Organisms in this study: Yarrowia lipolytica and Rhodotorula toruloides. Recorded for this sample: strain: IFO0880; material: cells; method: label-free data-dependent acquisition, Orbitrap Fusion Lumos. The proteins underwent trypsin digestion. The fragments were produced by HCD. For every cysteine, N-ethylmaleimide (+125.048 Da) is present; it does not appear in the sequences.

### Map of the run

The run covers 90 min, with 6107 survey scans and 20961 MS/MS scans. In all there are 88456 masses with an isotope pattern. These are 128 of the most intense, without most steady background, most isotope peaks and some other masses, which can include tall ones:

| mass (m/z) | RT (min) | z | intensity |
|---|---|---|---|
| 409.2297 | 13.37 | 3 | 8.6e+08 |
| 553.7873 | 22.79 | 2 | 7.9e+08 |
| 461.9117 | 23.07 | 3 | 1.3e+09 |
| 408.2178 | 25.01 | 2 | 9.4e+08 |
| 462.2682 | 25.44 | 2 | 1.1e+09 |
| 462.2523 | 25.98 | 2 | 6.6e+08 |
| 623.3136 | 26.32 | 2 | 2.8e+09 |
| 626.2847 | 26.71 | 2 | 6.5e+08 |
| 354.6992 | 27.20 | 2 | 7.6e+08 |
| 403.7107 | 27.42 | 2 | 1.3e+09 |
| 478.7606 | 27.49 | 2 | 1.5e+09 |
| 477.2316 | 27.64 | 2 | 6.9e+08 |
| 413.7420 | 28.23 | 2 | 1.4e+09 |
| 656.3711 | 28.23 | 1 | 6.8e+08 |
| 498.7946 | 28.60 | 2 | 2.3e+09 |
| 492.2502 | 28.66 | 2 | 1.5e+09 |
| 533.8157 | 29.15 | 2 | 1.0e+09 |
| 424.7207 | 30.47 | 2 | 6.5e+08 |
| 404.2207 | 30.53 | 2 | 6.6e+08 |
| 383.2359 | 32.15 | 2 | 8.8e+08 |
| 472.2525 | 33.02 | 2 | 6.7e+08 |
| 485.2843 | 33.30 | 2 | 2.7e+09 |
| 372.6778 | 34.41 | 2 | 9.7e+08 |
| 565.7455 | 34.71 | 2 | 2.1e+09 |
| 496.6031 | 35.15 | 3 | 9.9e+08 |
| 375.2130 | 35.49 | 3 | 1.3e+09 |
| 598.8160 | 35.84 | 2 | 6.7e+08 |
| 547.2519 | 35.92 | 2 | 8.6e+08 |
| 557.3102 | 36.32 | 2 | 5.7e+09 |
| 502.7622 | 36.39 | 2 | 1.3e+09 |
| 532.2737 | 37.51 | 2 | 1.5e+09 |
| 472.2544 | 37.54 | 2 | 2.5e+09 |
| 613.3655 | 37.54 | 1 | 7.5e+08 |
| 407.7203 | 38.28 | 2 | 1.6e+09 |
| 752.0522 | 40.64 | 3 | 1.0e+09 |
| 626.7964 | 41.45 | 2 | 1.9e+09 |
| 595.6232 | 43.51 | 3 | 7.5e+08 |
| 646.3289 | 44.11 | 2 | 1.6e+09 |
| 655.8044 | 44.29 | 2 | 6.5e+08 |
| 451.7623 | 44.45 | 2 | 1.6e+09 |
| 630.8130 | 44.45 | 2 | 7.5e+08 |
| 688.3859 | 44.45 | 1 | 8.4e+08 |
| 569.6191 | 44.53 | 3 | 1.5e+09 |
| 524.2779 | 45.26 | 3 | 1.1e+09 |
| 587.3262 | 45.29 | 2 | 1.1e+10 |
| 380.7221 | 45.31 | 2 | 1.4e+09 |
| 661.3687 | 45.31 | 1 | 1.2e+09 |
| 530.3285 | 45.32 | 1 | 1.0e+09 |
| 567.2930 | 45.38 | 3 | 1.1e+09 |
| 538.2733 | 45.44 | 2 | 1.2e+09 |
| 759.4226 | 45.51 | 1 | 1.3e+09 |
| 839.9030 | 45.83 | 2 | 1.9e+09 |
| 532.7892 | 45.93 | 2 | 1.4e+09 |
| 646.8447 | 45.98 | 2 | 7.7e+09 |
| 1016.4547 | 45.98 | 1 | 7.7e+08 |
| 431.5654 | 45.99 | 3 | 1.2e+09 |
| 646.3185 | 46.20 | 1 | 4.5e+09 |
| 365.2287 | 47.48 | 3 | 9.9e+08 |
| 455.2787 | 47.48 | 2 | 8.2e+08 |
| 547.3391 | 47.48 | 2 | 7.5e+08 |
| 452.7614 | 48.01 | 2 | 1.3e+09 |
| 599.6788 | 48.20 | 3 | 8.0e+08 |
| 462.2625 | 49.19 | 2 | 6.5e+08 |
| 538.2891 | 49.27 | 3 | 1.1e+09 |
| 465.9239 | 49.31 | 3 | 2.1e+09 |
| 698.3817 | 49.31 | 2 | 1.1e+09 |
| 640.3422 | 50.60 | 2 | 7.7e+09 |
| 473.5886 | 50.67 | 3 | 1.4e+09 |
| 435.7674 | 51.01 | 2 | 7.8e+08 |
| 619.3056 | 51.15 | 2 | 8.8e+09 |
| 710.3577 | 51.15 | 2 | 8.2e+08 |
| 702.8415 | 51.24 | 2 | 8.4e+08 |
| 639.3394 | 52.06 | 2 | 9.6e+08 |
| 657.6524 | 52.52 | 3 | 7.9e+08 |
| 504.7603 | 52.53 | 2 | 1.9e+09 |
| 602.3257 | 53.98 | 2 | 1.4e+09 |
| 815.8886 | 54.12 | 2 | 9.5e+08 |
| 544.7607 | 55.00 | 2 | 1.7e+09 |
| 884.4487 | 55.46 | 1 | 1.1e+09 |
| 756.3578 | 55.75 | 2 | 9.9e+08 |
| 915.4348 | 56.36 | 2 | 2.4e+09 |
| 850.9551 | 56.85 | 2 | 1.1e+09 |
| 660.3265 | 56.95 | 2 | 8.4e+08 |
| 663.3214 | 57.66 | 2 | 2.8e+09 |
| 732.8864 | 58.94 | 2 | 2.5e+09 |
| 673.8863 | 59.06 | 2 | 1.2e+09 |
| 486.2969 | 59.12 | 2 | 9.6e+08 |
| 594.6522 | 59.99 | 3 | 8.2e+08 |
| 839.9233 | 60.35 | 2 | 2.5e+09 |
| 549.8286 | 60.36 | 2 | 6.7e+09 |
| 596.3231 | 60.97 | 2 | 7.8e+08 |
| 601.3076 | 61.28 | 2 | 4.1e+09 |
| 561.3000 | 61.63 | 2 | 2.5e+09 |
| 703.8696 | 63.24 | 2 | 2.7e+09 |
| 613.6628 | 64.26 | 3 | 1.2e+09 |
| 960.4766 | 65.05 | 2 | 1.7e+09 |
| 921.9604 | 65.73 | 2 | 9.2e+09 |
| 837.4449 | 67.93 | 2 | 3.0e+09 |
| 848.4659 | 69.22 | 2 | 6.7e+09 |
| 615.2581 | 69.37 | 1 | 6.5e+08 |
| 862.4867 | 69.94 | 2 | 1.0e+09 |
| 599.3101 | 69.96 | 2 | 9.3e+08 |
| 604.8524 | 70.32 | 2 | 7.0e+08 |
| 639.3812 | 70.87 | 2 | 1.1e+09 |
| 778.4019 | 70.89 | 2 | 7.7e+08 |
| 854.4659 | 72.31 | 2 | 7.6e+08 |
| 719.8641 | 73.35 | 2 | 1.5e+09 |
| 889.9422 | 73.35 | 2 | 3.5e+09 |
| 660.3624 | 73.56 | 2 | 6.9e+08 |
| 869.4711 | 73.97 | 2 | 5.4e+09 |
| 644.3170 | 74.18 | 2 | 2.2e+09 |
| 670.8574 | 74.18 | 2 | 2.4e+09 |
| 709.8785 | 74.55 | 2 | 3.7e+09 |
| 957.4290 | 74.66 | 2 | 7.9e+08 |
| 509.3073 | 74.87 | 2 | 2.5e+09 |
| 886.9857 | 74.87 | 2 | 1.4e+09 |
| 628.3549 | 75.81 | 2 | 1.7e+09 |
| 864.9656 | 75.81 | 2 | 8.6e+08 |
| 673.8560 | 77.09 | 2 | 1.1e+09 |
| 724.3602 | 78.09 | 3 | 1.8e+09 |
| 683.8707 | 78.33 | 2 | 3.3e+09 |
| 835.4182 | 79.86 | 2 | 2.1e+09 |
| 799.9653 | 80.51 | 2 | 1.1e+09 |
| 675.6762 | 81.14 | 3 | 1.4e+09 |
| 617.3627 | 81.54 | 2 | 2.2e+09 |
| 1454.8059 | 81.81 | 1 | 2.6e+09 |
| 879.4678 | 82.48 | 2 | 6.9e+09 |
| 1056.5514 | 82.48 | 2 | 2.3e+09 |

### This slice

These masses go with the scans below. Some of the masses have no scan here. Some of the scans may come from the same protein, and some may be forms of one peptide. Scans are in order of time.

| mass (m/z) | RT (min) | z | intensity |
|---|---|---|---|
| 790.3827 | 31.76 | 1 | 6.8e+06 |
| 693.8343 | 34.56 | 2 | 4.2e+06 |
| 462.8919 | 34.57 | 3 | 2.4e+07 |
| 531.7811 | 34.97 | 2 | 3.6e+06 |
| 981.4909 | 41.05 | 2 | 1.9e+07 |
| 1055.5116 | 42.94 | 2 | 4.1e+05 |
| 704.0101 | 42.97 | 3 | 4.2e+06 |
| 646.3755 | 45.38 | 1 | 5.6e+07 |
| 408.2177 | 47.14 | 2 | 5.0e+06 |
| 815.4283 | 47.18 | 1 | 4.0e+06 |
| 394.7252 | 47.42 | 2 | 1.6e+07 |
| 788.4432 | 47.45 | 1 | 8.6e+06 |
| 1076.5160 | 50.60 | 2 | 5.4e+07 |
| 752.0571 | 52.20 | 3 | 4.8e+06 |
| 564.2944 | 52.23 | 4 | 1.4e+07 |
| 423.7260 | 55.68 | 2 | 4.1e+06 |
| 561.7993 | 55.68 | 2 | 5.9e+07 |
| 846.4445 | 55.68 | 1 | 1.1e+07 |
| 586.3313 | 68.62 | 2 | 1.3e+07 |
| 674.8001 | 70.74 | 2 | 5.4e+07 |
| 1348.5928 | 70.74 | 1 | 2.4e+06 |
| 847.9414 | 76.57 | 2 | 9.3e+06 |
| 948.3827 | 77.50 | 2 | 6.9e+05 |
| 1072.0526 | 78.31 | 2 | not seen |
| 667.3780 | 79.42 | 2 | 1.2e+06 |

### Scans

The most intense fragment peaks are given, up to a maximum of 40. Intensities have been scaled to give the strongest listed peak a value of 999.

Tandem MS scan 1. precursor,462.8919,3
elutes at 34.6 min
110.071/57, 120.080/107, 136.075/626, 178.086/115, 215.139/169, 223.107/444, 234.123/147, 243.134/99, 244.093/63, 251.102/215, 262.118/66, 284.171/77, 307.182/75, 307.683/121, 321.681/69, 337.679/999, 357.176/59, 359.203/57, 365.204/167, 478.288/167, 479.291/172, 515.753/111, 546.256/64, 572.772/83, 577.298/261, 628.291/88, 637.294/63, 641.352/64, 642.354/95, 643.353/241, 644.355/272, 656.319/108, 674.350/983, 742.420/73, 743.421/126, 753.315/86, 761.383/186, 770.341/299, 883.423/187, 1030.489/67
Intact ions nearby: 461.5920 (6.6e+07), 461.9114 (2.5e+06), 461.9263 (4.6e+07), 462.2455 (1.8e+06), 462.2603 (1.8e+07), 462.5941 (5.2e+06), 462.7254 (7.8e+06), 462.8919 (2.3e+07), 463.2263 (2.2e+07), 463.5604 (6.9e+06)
Fragment annotation: 770.341: y6; 883.423: y7; 215.139: a2; 515.753: y8^2; 120.080: Imm-F; 243.134: b2; 628.291: y10-H2O^2; 753.315: y6-NH3; 572.772: y9^2; 284.171: y2; 1030.489: y8; 637.294: y10^2; 357.176: b3; 110.071: Imm-H
Sequence: IENFINNEEHK (99%)

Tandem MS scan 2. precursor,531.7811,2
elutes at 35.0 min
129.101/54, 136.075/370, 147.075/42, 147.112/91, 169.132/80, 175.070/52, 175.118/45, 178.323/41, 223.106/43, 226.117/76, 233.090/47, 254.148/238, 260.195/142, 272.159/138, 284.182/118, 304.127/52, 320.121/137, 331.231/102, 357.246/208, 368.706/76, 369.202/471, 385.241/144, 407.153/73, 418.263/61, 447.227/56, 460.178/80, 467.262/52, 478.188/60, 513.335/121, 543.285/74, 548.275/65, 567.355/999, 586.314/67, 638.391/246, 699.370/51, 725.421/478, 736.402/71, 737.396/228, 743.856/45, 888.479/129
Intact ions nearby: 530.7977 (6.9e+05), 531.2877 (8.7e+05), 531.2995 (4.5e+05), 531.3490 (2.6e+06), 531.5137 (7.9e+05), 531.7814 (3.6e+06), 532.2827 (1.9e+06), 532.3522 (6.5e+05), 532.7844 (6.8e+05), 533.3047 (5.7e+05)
Fragment annotation: 567.355: y5; 725.421: y7; 136.075: Imm-Y; 638.391: y6; 320.121: b3-H2O; 888.479: y8; 284.182: y5^2; 407.153: b4-H2O; 478.188: b5-H2O; 175.070: b2; 175.118: y1; 147.075: a2
Sequence: SSYSAPPVVR (99%)

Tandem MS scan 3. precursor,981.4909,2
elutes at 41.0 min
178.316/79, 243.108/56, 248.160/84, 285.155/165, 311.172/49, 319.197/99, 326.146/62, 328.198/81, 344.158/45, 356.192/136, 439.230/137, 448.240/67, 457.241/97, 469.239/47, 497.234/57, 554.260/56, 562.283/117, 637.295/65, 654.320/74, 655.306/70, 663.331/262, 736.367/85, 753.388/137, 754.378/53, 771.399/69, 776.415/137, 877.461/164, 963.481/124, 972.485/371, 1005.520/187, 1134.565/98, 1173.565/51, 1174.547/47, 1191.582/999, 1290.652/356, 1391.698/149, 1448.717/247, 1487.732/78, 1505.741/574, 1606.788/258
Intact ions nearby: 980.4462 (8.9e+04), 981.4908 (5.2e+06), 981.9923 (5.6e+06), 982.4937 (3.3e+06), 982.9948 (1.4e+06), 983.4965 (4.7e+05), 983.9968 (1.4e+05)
Fragment annotation: 1191.582: y11; 1505.741: y15; 972.485: precursor-H2O^2; 1290.652: y12; 663.331: y6; 1606.788: y16; 1448.717: y14; 1005.520: y9; 285.155: b3; 877.461: y8; 1391.698: y13; 439.230: b5-H2O; 776.415: y7; 356.192: b4; 562.283: y5; 319.197: y3; 1134.565: y10; 457.241: b5; 248.160: y2; 328.198: a4; 1487.732: y15-H2O; 654.320: b8-H2O; 655.306: b8-NH3; 771.399: b9; 448.240: y4; 497.234: b6-NH3; 554.260: b7-NH3; 243.108: internal GNA; 754.378: b9-NH3; 1173.565: y11-H2O; 1174.547: y11-NH3; 344.158: internal GNAT
Sequence: IGNATGGTVGEQTLTNEATK (99%)

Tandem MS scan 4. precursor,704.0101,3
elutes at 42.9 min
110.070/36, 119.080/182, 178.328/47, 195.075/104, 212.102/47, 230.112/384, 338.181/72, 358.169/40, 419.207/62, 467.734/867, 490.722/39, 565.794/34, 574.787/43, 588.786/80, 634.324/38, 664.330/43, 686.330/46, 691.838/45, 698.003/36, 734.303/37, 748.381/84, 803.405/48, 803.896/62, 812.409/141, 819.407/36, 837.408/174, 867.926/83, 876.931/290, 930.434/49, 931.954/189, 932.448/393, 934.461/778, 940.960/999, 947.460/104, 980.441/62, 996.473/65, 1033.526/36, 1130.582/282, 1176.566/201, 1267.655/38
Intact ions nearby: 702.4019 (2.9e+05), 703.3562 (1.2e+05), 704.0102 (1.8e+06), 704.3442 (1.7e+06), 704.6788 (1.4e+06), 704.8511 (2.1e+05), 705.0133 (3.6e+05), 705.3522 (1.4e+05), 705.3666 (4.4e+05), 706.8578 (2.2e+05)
Fragment annotation: 940.960: y16^2; 467.734: y8^2; 934.461: y8; 932.448: y16-NH3^2; 230.112: b2; 876.931: y15^2; 1130.582: y10; 1176.566: b10; 931.954: y16-H2O^2; 837.408: y7; 812.409: y14^2; 748.381: y13^2; 867.926: y15-H2O^2; 588.786: b10^2; 338.181: y2; 996.473: y17-NH3^2; 980.441: b8; 803.896: y14-NH3^2; 419.207: y7^2; 803.405: y14-H2O^2; 212.102: b2-H2O; 691.838: y12^2; 358.169: b3; 490.722: b8^2; 634.324: y11^2; 1033.526: y9; 698.003: precursor-H2O^3; 110.070: Imm-H; 565.794: y10^2
Sequence: TQQEQIDHPVPPSVSEYR (99%)

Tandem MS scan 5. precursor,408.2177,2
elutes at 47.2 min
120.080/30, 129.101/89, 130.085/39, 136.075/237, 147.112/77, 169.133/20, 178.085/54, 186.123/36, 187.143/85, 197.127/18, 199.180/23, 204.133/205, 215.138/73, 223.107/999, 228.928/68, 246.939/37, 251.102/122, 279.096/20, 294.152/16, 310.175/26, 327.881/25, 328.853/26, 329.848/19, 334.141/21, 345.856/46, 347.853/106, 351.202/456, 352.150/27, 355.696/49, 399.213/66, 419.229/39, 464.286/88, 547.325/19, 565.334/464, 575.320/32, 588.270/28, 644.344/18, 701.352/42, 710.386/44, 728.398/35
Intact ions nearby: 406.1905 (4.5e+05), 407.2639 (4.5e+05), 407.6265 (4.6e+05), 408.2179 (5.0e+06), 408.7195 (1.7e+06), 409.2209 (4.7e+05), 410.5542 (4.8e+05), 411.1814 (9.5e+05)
Fragment annotation: 223.107: a2; 565.334: y5; 351.202: y3; 136.075: Imm-Y; 204.133: y2; 251.102: b2; 129.101: y1-H2O; 464.286: y4; 187.143: internal TI-CO; 147.112: y1; 215.138: internal TI; 399.213: precursor-H2O^2; 355.696: y6-H2O^2; 710.386: y6-H2O; 419.229: internal TIFG; 130.085: y1-NH3; 186.123: y2-H2O; 728.398: y6; 120.080: Imm-F; 352.150: b3; 334.141: b3-H2O; 547.325: y5-H2O; 197.127: internal TI-H2O
Sequence: SYTIFGK (99%)

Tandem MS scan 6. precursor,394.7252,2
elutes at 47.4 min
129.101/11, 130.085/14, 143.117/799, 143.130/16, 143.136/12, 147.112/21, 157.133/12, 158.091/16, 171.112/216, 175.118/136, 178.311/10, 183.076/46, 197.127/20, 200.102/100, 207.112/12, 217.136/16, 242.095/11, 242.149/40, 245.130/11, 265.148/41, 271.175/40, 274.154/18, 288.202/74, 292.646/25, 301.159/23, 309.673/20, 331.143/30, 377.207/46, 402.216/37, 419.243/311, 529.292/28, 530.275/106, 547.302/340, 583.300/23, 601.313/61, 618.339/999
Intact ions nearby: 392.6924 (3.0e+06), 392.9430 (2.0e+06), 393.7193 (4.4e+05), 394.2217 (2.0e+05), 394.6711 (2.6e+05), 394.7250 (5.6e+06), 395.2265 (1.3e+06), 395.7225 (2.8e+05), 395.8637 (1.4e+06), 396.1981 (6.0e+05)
Fragment annotation: 618.339: y5; 143.117: a2; 547.302: y4; 419.243: y3; 171.112: b2; 175.118: y1; 530.275: y4-NH3; 200.102: internal AQ; 288.202: y2; 601.313: y5-NH3; 271.175: y2-NH3; 242.149: b3; 402.216: y3-NH3; 331.143: internal AQM; 529.292: y4-H2O; 301.159: y5-NH3^2; 309.673: y5^2; 274.154: y4^2; 217.136: internal ML-CO; 158.091: y1-NH3; 245.130: internal ML
Sequence: GLAQMLR (98%)

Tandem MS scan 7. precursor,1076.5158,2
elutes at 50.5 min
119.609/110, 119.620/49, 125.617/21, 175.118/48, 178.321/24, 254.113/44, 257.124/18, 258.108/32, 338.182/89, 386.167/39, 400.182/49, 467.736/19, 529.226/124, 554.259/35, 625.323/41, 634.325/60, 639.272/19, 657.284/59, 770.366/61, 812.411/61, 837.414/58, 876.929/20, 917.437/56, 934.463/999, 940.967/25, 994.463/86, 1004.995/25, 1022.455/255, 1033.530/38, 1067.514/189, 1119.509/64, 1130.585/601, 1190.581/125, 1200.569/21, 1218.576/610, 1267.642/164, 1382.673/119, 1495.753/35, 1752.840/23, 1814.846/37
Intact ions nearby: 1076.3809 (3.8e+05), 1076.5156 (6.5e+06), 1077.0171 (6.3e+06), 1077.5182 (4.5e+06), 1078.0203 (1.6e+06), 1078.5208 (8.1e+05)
Against scan 4, this peptide measures about 42.01 Da heavier. Recurring here: that scan's y7, y8, y9, y10, y11^2, y14^2, y15^2 and y16^2. Moved by the same mass: that scan's b3 to 400.182, b8 to 1022.455, b10 to 1218.576.
Fragment annotation: 934.463: y8; 1218.576: b10; 1130.585: y10; 1022.455: b8; 1067.514: precursor-H2O^2; 1267.642: y11; 1190.581: a10; 529.226: b4; 1382.673: y12; 338.182: y2; 994.463: a8; 1119.509: b9; 770.366: b6; 812.411: y14^2; 634.325: y11^2; 657.284: b5; 837.414: y7; 917.437: y8-NH3; 400.182: b3; 175.118: y1; 254.113: b2-H2O; 625.323: y11-H2O^2; 386.167: internal QQE; 1033.530: y9; 1814.846: b16; 554.259: y4; 1495.753: y13; 258.108: internal QE; 940.967: y16^2; 1004.995: y17^2; 1752.840: y15; 1200.569: b10-H2O; 876.929: y15^2; 639.272: b5-H2O; 257.124: internal QQ
Sequence: (ac)-TQQEQIDHPVPPSVSEYR (99%)

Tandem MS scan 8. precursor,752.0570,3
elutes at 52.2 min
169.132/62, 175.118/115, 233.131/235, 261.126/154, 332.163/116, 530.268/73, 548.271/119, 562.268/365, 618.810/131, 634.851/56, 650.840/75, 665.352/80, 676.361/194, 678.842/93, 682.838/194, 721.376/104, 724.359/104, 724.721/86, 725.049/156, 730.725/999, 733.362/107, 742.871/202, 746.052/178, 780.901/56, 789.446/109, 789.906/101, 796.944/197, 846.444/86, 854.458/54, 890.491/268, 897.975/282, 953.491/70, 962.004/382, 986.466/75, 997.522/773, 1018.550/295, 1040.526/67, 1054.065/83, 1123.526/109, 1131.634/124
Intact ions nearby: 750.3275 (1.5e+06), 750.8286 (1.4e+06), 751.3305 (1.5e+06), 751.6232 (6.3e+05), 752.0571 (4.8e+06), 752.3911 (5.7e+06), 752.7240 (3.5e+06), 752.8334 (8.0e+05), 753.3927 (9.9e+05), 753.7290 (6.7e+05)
Fragment annotation: 730.725: precursor-CH4SO^3; 997.522: y18^2; 962.004: y17^2; 562.268: b10^2; 1018.550: y9; 897.975: y16^2; 890.491: y8; 233.131: a2; 796.944: y14^2; 676.361: y6; 682.838: b12^2; 746.052: precursor-H2O^3; 261.126: b2; 618.810: b11^2; 1131.634: y10; 332.163: b3; 175.118: y1; 789.446: y7; 1123.526: b10; 733.362: b13^2; 724.359: b13-H2O^2; 789.906: b14^2; 846.444: b15^2; 1054.065: y19^2; 665.352: y18^3; 986.466: b9; 953.491: y17-NH3^2; 1040.526: b19^2; 780.901: b14-H2O^2; 634.851: y11^2; 854.458: y15^2
Sequence: M(ox)LAQSDRPAHIQTLISSVDR (99%)

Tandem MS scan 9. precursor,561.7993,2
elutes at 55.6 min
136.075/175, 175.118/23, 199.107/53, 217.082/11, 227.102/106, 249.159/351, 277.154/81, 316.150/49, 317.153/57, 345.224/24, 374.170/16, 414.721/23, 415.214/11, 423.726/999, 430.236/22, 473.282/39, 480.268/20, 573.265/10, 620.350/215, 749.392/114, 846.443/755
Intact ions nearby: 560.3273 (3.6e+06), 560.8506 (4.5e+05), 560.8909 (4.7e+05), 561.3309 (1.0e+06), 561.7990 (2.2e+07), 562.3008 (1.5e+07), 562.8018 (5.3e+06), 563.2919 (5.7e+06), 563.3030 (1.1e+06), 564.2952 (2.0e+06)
Fragment annotation: 423.726: y7^2; 846.443: y7; 249.159: a2; 620.350: y5; 136.075: Imm-Y; 749.392: y6; 227.102: internal PE; 277.154: b2; 199.107: internal PE-CO; 473.282: y4; 345.224: y3; 414.721: y7-H2O^2; 175.118: y1; 480.268: y8^2; 374.170: internal PEF; 415.214: y7-NH3^2; 573.265: internal PEFQA
Sequence: YLPEFQAVR (99%)

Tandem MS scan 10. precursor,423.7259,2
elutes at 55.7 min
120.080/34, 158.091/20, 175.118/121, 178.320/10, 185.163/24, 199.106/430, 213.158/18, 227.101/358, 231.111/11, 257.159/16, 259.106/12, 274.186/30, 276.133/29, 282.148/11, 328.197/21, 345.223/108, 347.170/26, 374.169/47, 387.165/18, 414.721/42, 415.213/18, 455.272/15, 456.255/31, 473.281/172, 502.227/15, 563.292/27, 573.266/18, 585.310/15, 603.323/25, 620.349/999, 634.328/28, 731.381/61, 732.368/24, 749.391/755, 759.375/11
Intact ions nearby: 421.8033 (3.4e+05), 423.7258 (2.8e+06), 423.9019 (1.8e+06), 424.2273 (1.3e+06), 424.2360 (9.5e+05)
Relative to scan 9, this peptide measures about 276.15 Da lighter. The two peak together, so the shorter may have broken off the longer in the ion source. Recurring here: that scan's y1, y3, y4, y5 and y6.
Fragment annotation: 620.349: y5; 749.391: y6; 199.106: a2; 227.101: b2; 473.281: y4; 175.118: y1; 345.223: y3; 731.381: y6-H2O; 374.169: b3; 414.721: precursor-H2O^2; 120.080: Imm-F; 456.255: y4-NH3; 274.186: y2; 276.133: internal FQ; 347.170: internal FQA; 603.323: y5-NH3; 732.368: y6-NH3; 328.197: y3-NH3; 158.091: y1-NH3; 573.266: b5; 415.213: precursor-NH3^2; 257.159: y2-NH3; 502.227: b4; 455.272: y4-H2O
Sequence: PEFQAVR (99%)

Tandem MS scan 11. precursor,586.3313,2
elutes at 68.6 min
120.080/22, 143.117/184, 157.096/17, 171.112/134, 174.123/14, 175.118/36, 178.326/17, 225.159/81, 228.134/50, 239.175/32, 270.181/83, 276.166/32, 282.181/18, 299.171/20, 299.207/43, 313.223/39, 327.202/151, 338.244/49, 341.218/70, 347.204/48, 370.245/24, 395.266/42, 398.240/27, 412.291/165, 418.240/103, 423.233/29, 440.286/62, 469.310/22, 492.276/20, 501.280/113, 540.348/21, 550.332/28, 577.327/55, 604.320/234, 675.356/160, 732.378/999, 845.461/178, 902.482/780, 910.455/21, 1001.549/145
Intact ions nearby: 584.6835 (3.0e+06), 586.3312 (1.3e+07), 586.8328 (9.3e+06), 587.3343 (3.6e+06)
Fragment annotation: 732.378: y7; 902.482: y9; 604.320: y5; 143.117: a2; 845.461: y8; 412.291: a5; 675.356: y6; 327.202: b4; 1001.549: y10; 171.112: b2; 501.280: y10^2; 418.240: y4; 270.181: b3; 440.286: b5; 577.327: precursor-H2O^2; 228.134: internal GLG; 347.204: y3; 299.207: a4; 175.118: y1; 276.166: y2; 423.233: y8^2; 550.332: b7-H2O; 299.171: internal GLGA; 492.276: y10-H2O^2; 157.096: internal VG
Sequence: GLVGLGAWAATR (99%)

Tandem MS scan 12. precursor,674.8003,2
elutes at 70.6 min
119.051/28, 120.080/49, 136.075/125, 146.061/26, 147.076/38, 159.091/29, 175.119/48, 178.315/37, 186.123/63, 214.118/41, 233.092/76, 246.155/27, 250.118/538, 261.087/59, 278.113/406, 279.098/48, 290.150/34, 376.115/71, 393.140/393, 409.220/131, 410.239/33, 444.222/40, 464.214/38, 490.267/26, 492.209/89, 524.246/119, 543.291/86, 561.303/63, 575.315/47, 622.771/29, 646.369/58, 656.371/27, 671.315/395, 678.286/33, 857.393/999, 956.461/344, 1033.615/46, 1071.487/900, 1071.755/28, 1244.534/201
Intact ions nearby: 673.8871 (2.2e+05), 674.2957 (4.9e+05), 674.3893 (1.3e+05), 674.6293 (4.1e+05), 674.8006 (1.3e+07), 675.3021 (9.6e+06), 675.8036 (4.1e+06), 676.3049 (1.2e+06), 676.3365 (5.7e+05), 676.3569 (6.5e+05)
Fragment annotation: 857.393: y6; 1071.487: y8; 250.118: a2; 278.113: b2; 671.315: y5; 393.140: b3; 956.461: y7; 409.220: y3; 136.075: Imm-Y; 524.246: y4; 492.209: b4; 376.115: b3-NH3; 261.087: b2-NH3; 120.080: Imm-F; 175.119: y1; 279.098: internal YD; 464.214: a4; 678.286: b5; 159.091: Imm-W; 246.155: y2
Sequence: NYDVWFDYAR (99%)

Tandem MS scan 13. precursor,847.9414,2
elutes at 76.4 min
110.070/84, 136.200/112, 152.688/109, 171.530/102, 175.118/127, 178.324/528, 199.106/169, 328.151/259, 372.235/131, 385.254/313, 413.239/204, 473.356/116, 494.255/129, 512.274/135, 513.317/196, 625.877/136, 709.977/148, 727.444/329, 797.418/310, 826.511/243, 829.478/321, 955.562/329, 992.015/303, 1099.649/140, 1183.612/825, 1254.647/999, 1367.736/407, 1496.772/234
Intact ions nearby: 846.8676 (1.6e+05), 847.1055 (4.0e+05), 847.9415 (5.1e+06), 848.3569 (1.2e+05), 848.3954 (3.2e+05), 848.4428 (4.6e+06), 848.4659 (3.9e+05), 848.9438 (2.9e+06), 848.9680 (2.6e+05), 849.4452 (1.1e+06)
Fragment annotation: 1254.647: y10; 1183.612: y9; 1367.736: y11; 955.562: y8; 727.444: y6; 385.254: y3; 797.418: y13^2; 328.151: b3; 826.511: y7; 1496.772: y12; 513.317: y4; 199.106: b2; 512.274: b5; 494.255: b5-H2O; 175.118: y1
Sequence: TPELACEVTLQPIR (99%)

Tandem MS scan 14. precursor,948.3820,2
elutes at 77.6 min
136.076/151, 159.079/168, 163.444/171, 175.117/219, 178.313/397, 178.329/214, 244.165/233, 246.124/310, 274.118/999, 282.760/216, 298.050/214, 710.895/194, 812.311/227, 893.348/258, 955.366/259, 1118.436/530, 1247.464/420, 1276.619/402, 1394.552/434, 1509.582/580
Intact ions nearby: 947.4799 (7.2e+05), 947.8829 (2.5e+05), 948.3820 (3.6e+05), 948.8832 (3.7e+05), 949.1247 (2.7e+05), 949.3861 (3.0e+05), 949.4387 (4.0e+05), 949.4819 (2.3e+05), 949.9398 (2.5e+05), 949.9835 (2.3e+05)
Fragment annotation: 274.118: b2; 1509.582: y11; 1118.436: y8; 1394.552: y10; 1247.464: y9; 246.124: a2; 955.366: y7; 175.117: y1; 136.076: Imm-Y
Sequence: SWIDFEYDEEEYDR (99%)

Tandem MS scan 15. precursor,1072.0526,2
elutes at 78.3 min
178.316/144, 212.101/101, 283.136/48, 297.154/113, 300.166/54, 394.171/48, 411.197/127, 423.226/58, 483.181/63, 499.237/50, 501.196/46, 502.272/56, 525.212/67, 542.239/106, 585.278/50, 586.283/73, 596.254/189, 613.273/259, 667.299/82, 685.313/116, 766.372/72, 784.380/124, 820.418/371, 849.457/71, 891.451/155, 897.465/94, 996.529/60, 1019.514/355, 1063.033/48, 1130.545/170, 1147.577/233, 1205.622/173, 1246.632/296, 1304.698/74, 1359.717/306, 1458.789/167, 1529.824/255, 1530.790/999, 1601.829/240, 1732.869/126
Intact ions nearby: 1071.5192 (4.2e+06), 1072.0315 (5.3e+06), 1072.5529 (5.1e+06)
Fragment annotation: 820.418: y7; 1019.514: y10; 1359.717: y13; 1246.632: y12; 1529.824: y15; 1147.577: y11; 1130.545: y11-NH3; 1458.789: y14; 891.451: y8; 784.380: b9; 685.313: b8; 297.154: internal GAAP; 897.465: b10; 667.299: b8-H2O; 766.372: b9-H2O; 483.181: b6-H2O; 996.529: b11; 423.226: y3; 1063.033: precursor-H2O^2; 501.196: b6
Sequence: EGDAAGIAVLVQGAAPTAQFEK (90%)
Likely also present: NPAQMAPEVGAEVSLFGGNVR, charge 2, m/z 1072.03; its peaks: 212.101: b2; 411.197: b4; 502.272: y5; 542.239: b5; 613.273: b6; 849.457: y8; 1205.622: y12; 1304.698: y13; 1530.790: y15; 1601.829: y16; 1732.869: y17

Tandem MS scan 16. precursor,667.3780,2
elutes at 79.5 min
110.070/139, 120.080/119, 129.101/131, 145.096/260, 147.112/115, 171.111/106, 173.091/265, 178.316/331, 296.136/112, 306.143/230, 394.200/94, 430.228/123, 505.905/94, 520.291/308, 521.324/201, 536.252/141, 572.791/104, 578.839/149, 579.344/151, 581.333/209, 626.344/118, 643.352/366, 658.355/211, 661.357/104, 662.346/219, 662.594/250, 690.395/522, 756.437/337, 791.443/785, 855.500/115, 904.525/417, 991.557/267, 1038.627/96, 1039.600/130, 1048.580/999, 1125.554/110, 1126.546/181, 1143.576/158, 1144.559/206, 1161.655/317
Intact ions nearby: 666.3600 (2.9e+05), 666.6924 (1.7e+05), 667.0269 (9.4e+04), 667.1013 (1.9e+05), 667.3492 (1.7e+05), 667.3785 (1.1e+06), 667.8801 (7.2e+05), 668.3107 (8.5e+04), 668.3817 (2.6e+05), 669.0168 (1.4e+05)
Fragment annotation: 1048.580: y10; 791.443: y7; 690.395: y6; 904.525: y8; 1161.655: y11; 520.291: y4; 991.557: y9; 173.091: b2; 145.096: a2; 581.333: y11^2; 430.228: b5; 626.344: b7-H2O; 171.111: internal LG
Sequence: TALGSLTGIIMTR (99%)

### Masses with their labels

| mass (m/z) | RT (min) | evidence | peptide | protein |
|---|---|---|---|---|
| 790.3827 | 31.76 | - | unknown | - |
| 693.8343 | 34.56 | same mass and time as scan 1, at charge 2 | IENFINNEEHK | RHTO0S01e01662g1_1 (A0A061ALE8) |
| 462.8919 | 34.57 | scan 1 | IENFINNEEHK | RHTO0S01e01662g1_1 (A0A061ALE8) |
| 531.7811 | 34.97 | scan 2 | SSYSAPPVVR | BY PROTMAP: gi|472585646|gb|EMS23197.1| tRNA-splicing endonuclease [Rhodosporidium toruloides NP11] gi|647400666|emb|CDR46333.1| RHTO0S12e03224g1_1 [Rhodosporidium toruloides] (A0A0K3CQG7) |
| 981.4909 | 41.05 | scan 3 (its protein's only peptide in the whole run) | IGNATGGTVGEQTLTNEATK | Proteophosphoglycan ppg4 (A0A0K3CAY4) (rests on one peptide) |
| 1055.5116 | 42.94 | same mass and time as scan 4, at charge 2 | TQQEQIDHPVPPSVSEYR | Uroporphyrinogen decarboxylase (A0A0K3CIC7) |
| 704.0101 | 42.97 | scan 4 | TQQEQIDHPVPPSVSEYR | Uroporphyrinogen decarboxylase (A0A0K3CIC7) |
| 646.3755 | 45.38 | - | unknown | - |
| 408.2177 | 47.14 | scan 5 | SYTIFGK | RHTO0S01e01662g1_1 (A0A061ALE8) |
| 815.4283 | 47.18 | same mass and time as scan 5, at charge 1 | SYTIFGK | RHTO0S01e01662g1_1 (A0A061ALE8) |
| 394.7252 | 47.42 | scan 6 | GLAQMLR | RNA polymerase Rpc34 subunit-domain containing protein (A0A0K3CGR5) |
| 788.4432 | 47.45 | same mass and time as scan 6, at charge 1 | GLAQMLR | RNA polymerase Rpc34 subunit-domain containing protein (A0A0K3CGR5) |
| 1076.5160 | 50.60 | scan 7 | (ac)-TQQEQIDHPVPPSVSEYR | Uroporphyrinogen decarboxylase (A0A0K3CIC7) |
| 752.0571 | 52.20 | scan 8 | M(ox)LAQSDRPAHIQTLISSVDR | Eukaryotic translation initiation factor 3 subunit K (A0A0K3CV10) |
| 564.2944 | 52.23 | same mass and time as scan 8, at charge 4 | M(ox)LAQSDRPAHIQTLISSVDR | Eukaryotic translation initiation factor 3 subunit K (A0A0K3CV10) |
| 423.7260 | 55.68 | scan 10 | PEFQAVR | Uroporphyrinogen decarboxylase (A0A0K3CIC7) |
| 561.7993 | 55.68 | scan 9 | YLPEFQAVR | Uroporphyrinogen decarboxylase (A0A0K3CIC7) |
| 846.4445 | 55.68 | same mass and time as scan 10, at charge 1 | PEFQAVR | Uroporphyrinogen decarboxylase (A0A0K3CIC7) |
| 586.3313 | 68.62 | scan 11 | GLVGLGAWAATR | RHTO0S01e01662g1_1 (A0A061ALE8) |
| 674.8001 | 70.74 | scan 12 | NYDVWFDYAR | Pre-mRNA-splicing factor CLF1 (A0A511KB38) |
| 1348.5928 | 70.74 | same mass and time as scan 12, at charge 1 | NYDVWFDYAR | Pre-mRNA-splicing factor CLF1 (A0A511KB38) |
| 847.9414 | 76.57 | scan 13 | TPELACEVTLQPIR | Uroporphyrinogen decarboxylase (A0A0K3CIC7) |
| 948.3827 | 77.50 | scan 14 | SWIDFEYDEEEYDR | Pre-mRNA-splicing factor CLF1 (A0A511KB38) |
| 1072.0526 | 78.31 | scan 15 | EGDAAGIAVLVQGAAPTAQFEK | BY PROTMAP: gi|472585646|gb|EMS23197.1| tRNA-splicing endonuclease [Rhodosporidium toruloides NP11] gi|647400666|emb|CDR46333.1| RHTO0S12e03224g1_1 [Rhodosporidium toruloides] (A0A0K3CQG7) |
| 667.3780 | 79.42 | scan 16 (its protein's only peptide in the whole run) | TALGSLTGIIMTR | Ribokinase (A0A0K3CPR9) (rests on one peptide) |

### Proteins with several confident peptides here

- Scans 1, 5 and 11: 3 peptides of RHTO0S01e01662g1_1 (RHTO0S_01e01662g, A0A061ALE8). These scans cover residues 2-8, 21-32 and 60-70 of its 77 residues.
- Scans 2 and 15: 2 peptides of BY PROTMAP: gi|472585646|gb|EMS23197.1| tRNA-splicing endonuclease [Rhodosporidium toruloides NP11] gi|647400666|emb|CDR46333.1| RHTO0S12e03224g1_1 [Rhodosporidium toruloides] (FGENESH: predicted gene_14.131, A0A0K3CQG7). These scans cover residues 644-665 and 1923-1932 of its 2046 residues.
- Scans 4, 7, 9, 10 and 13: 4 peptides of Uroporphyrinogen decarboxylase (FGENESH: predicted gene_5.377, A0A0K3CIC7). These scans cover residues 2-19, 62-70 and 81-94 of its 410 residues.
- Scans 12 and 14: 2 peptides of Pre-mRNA-splicing factor CLF1 (Rt10032_c03g1578, A0A511KB38). These scans cover residues 323-332 and 522-535 of its 745 residues.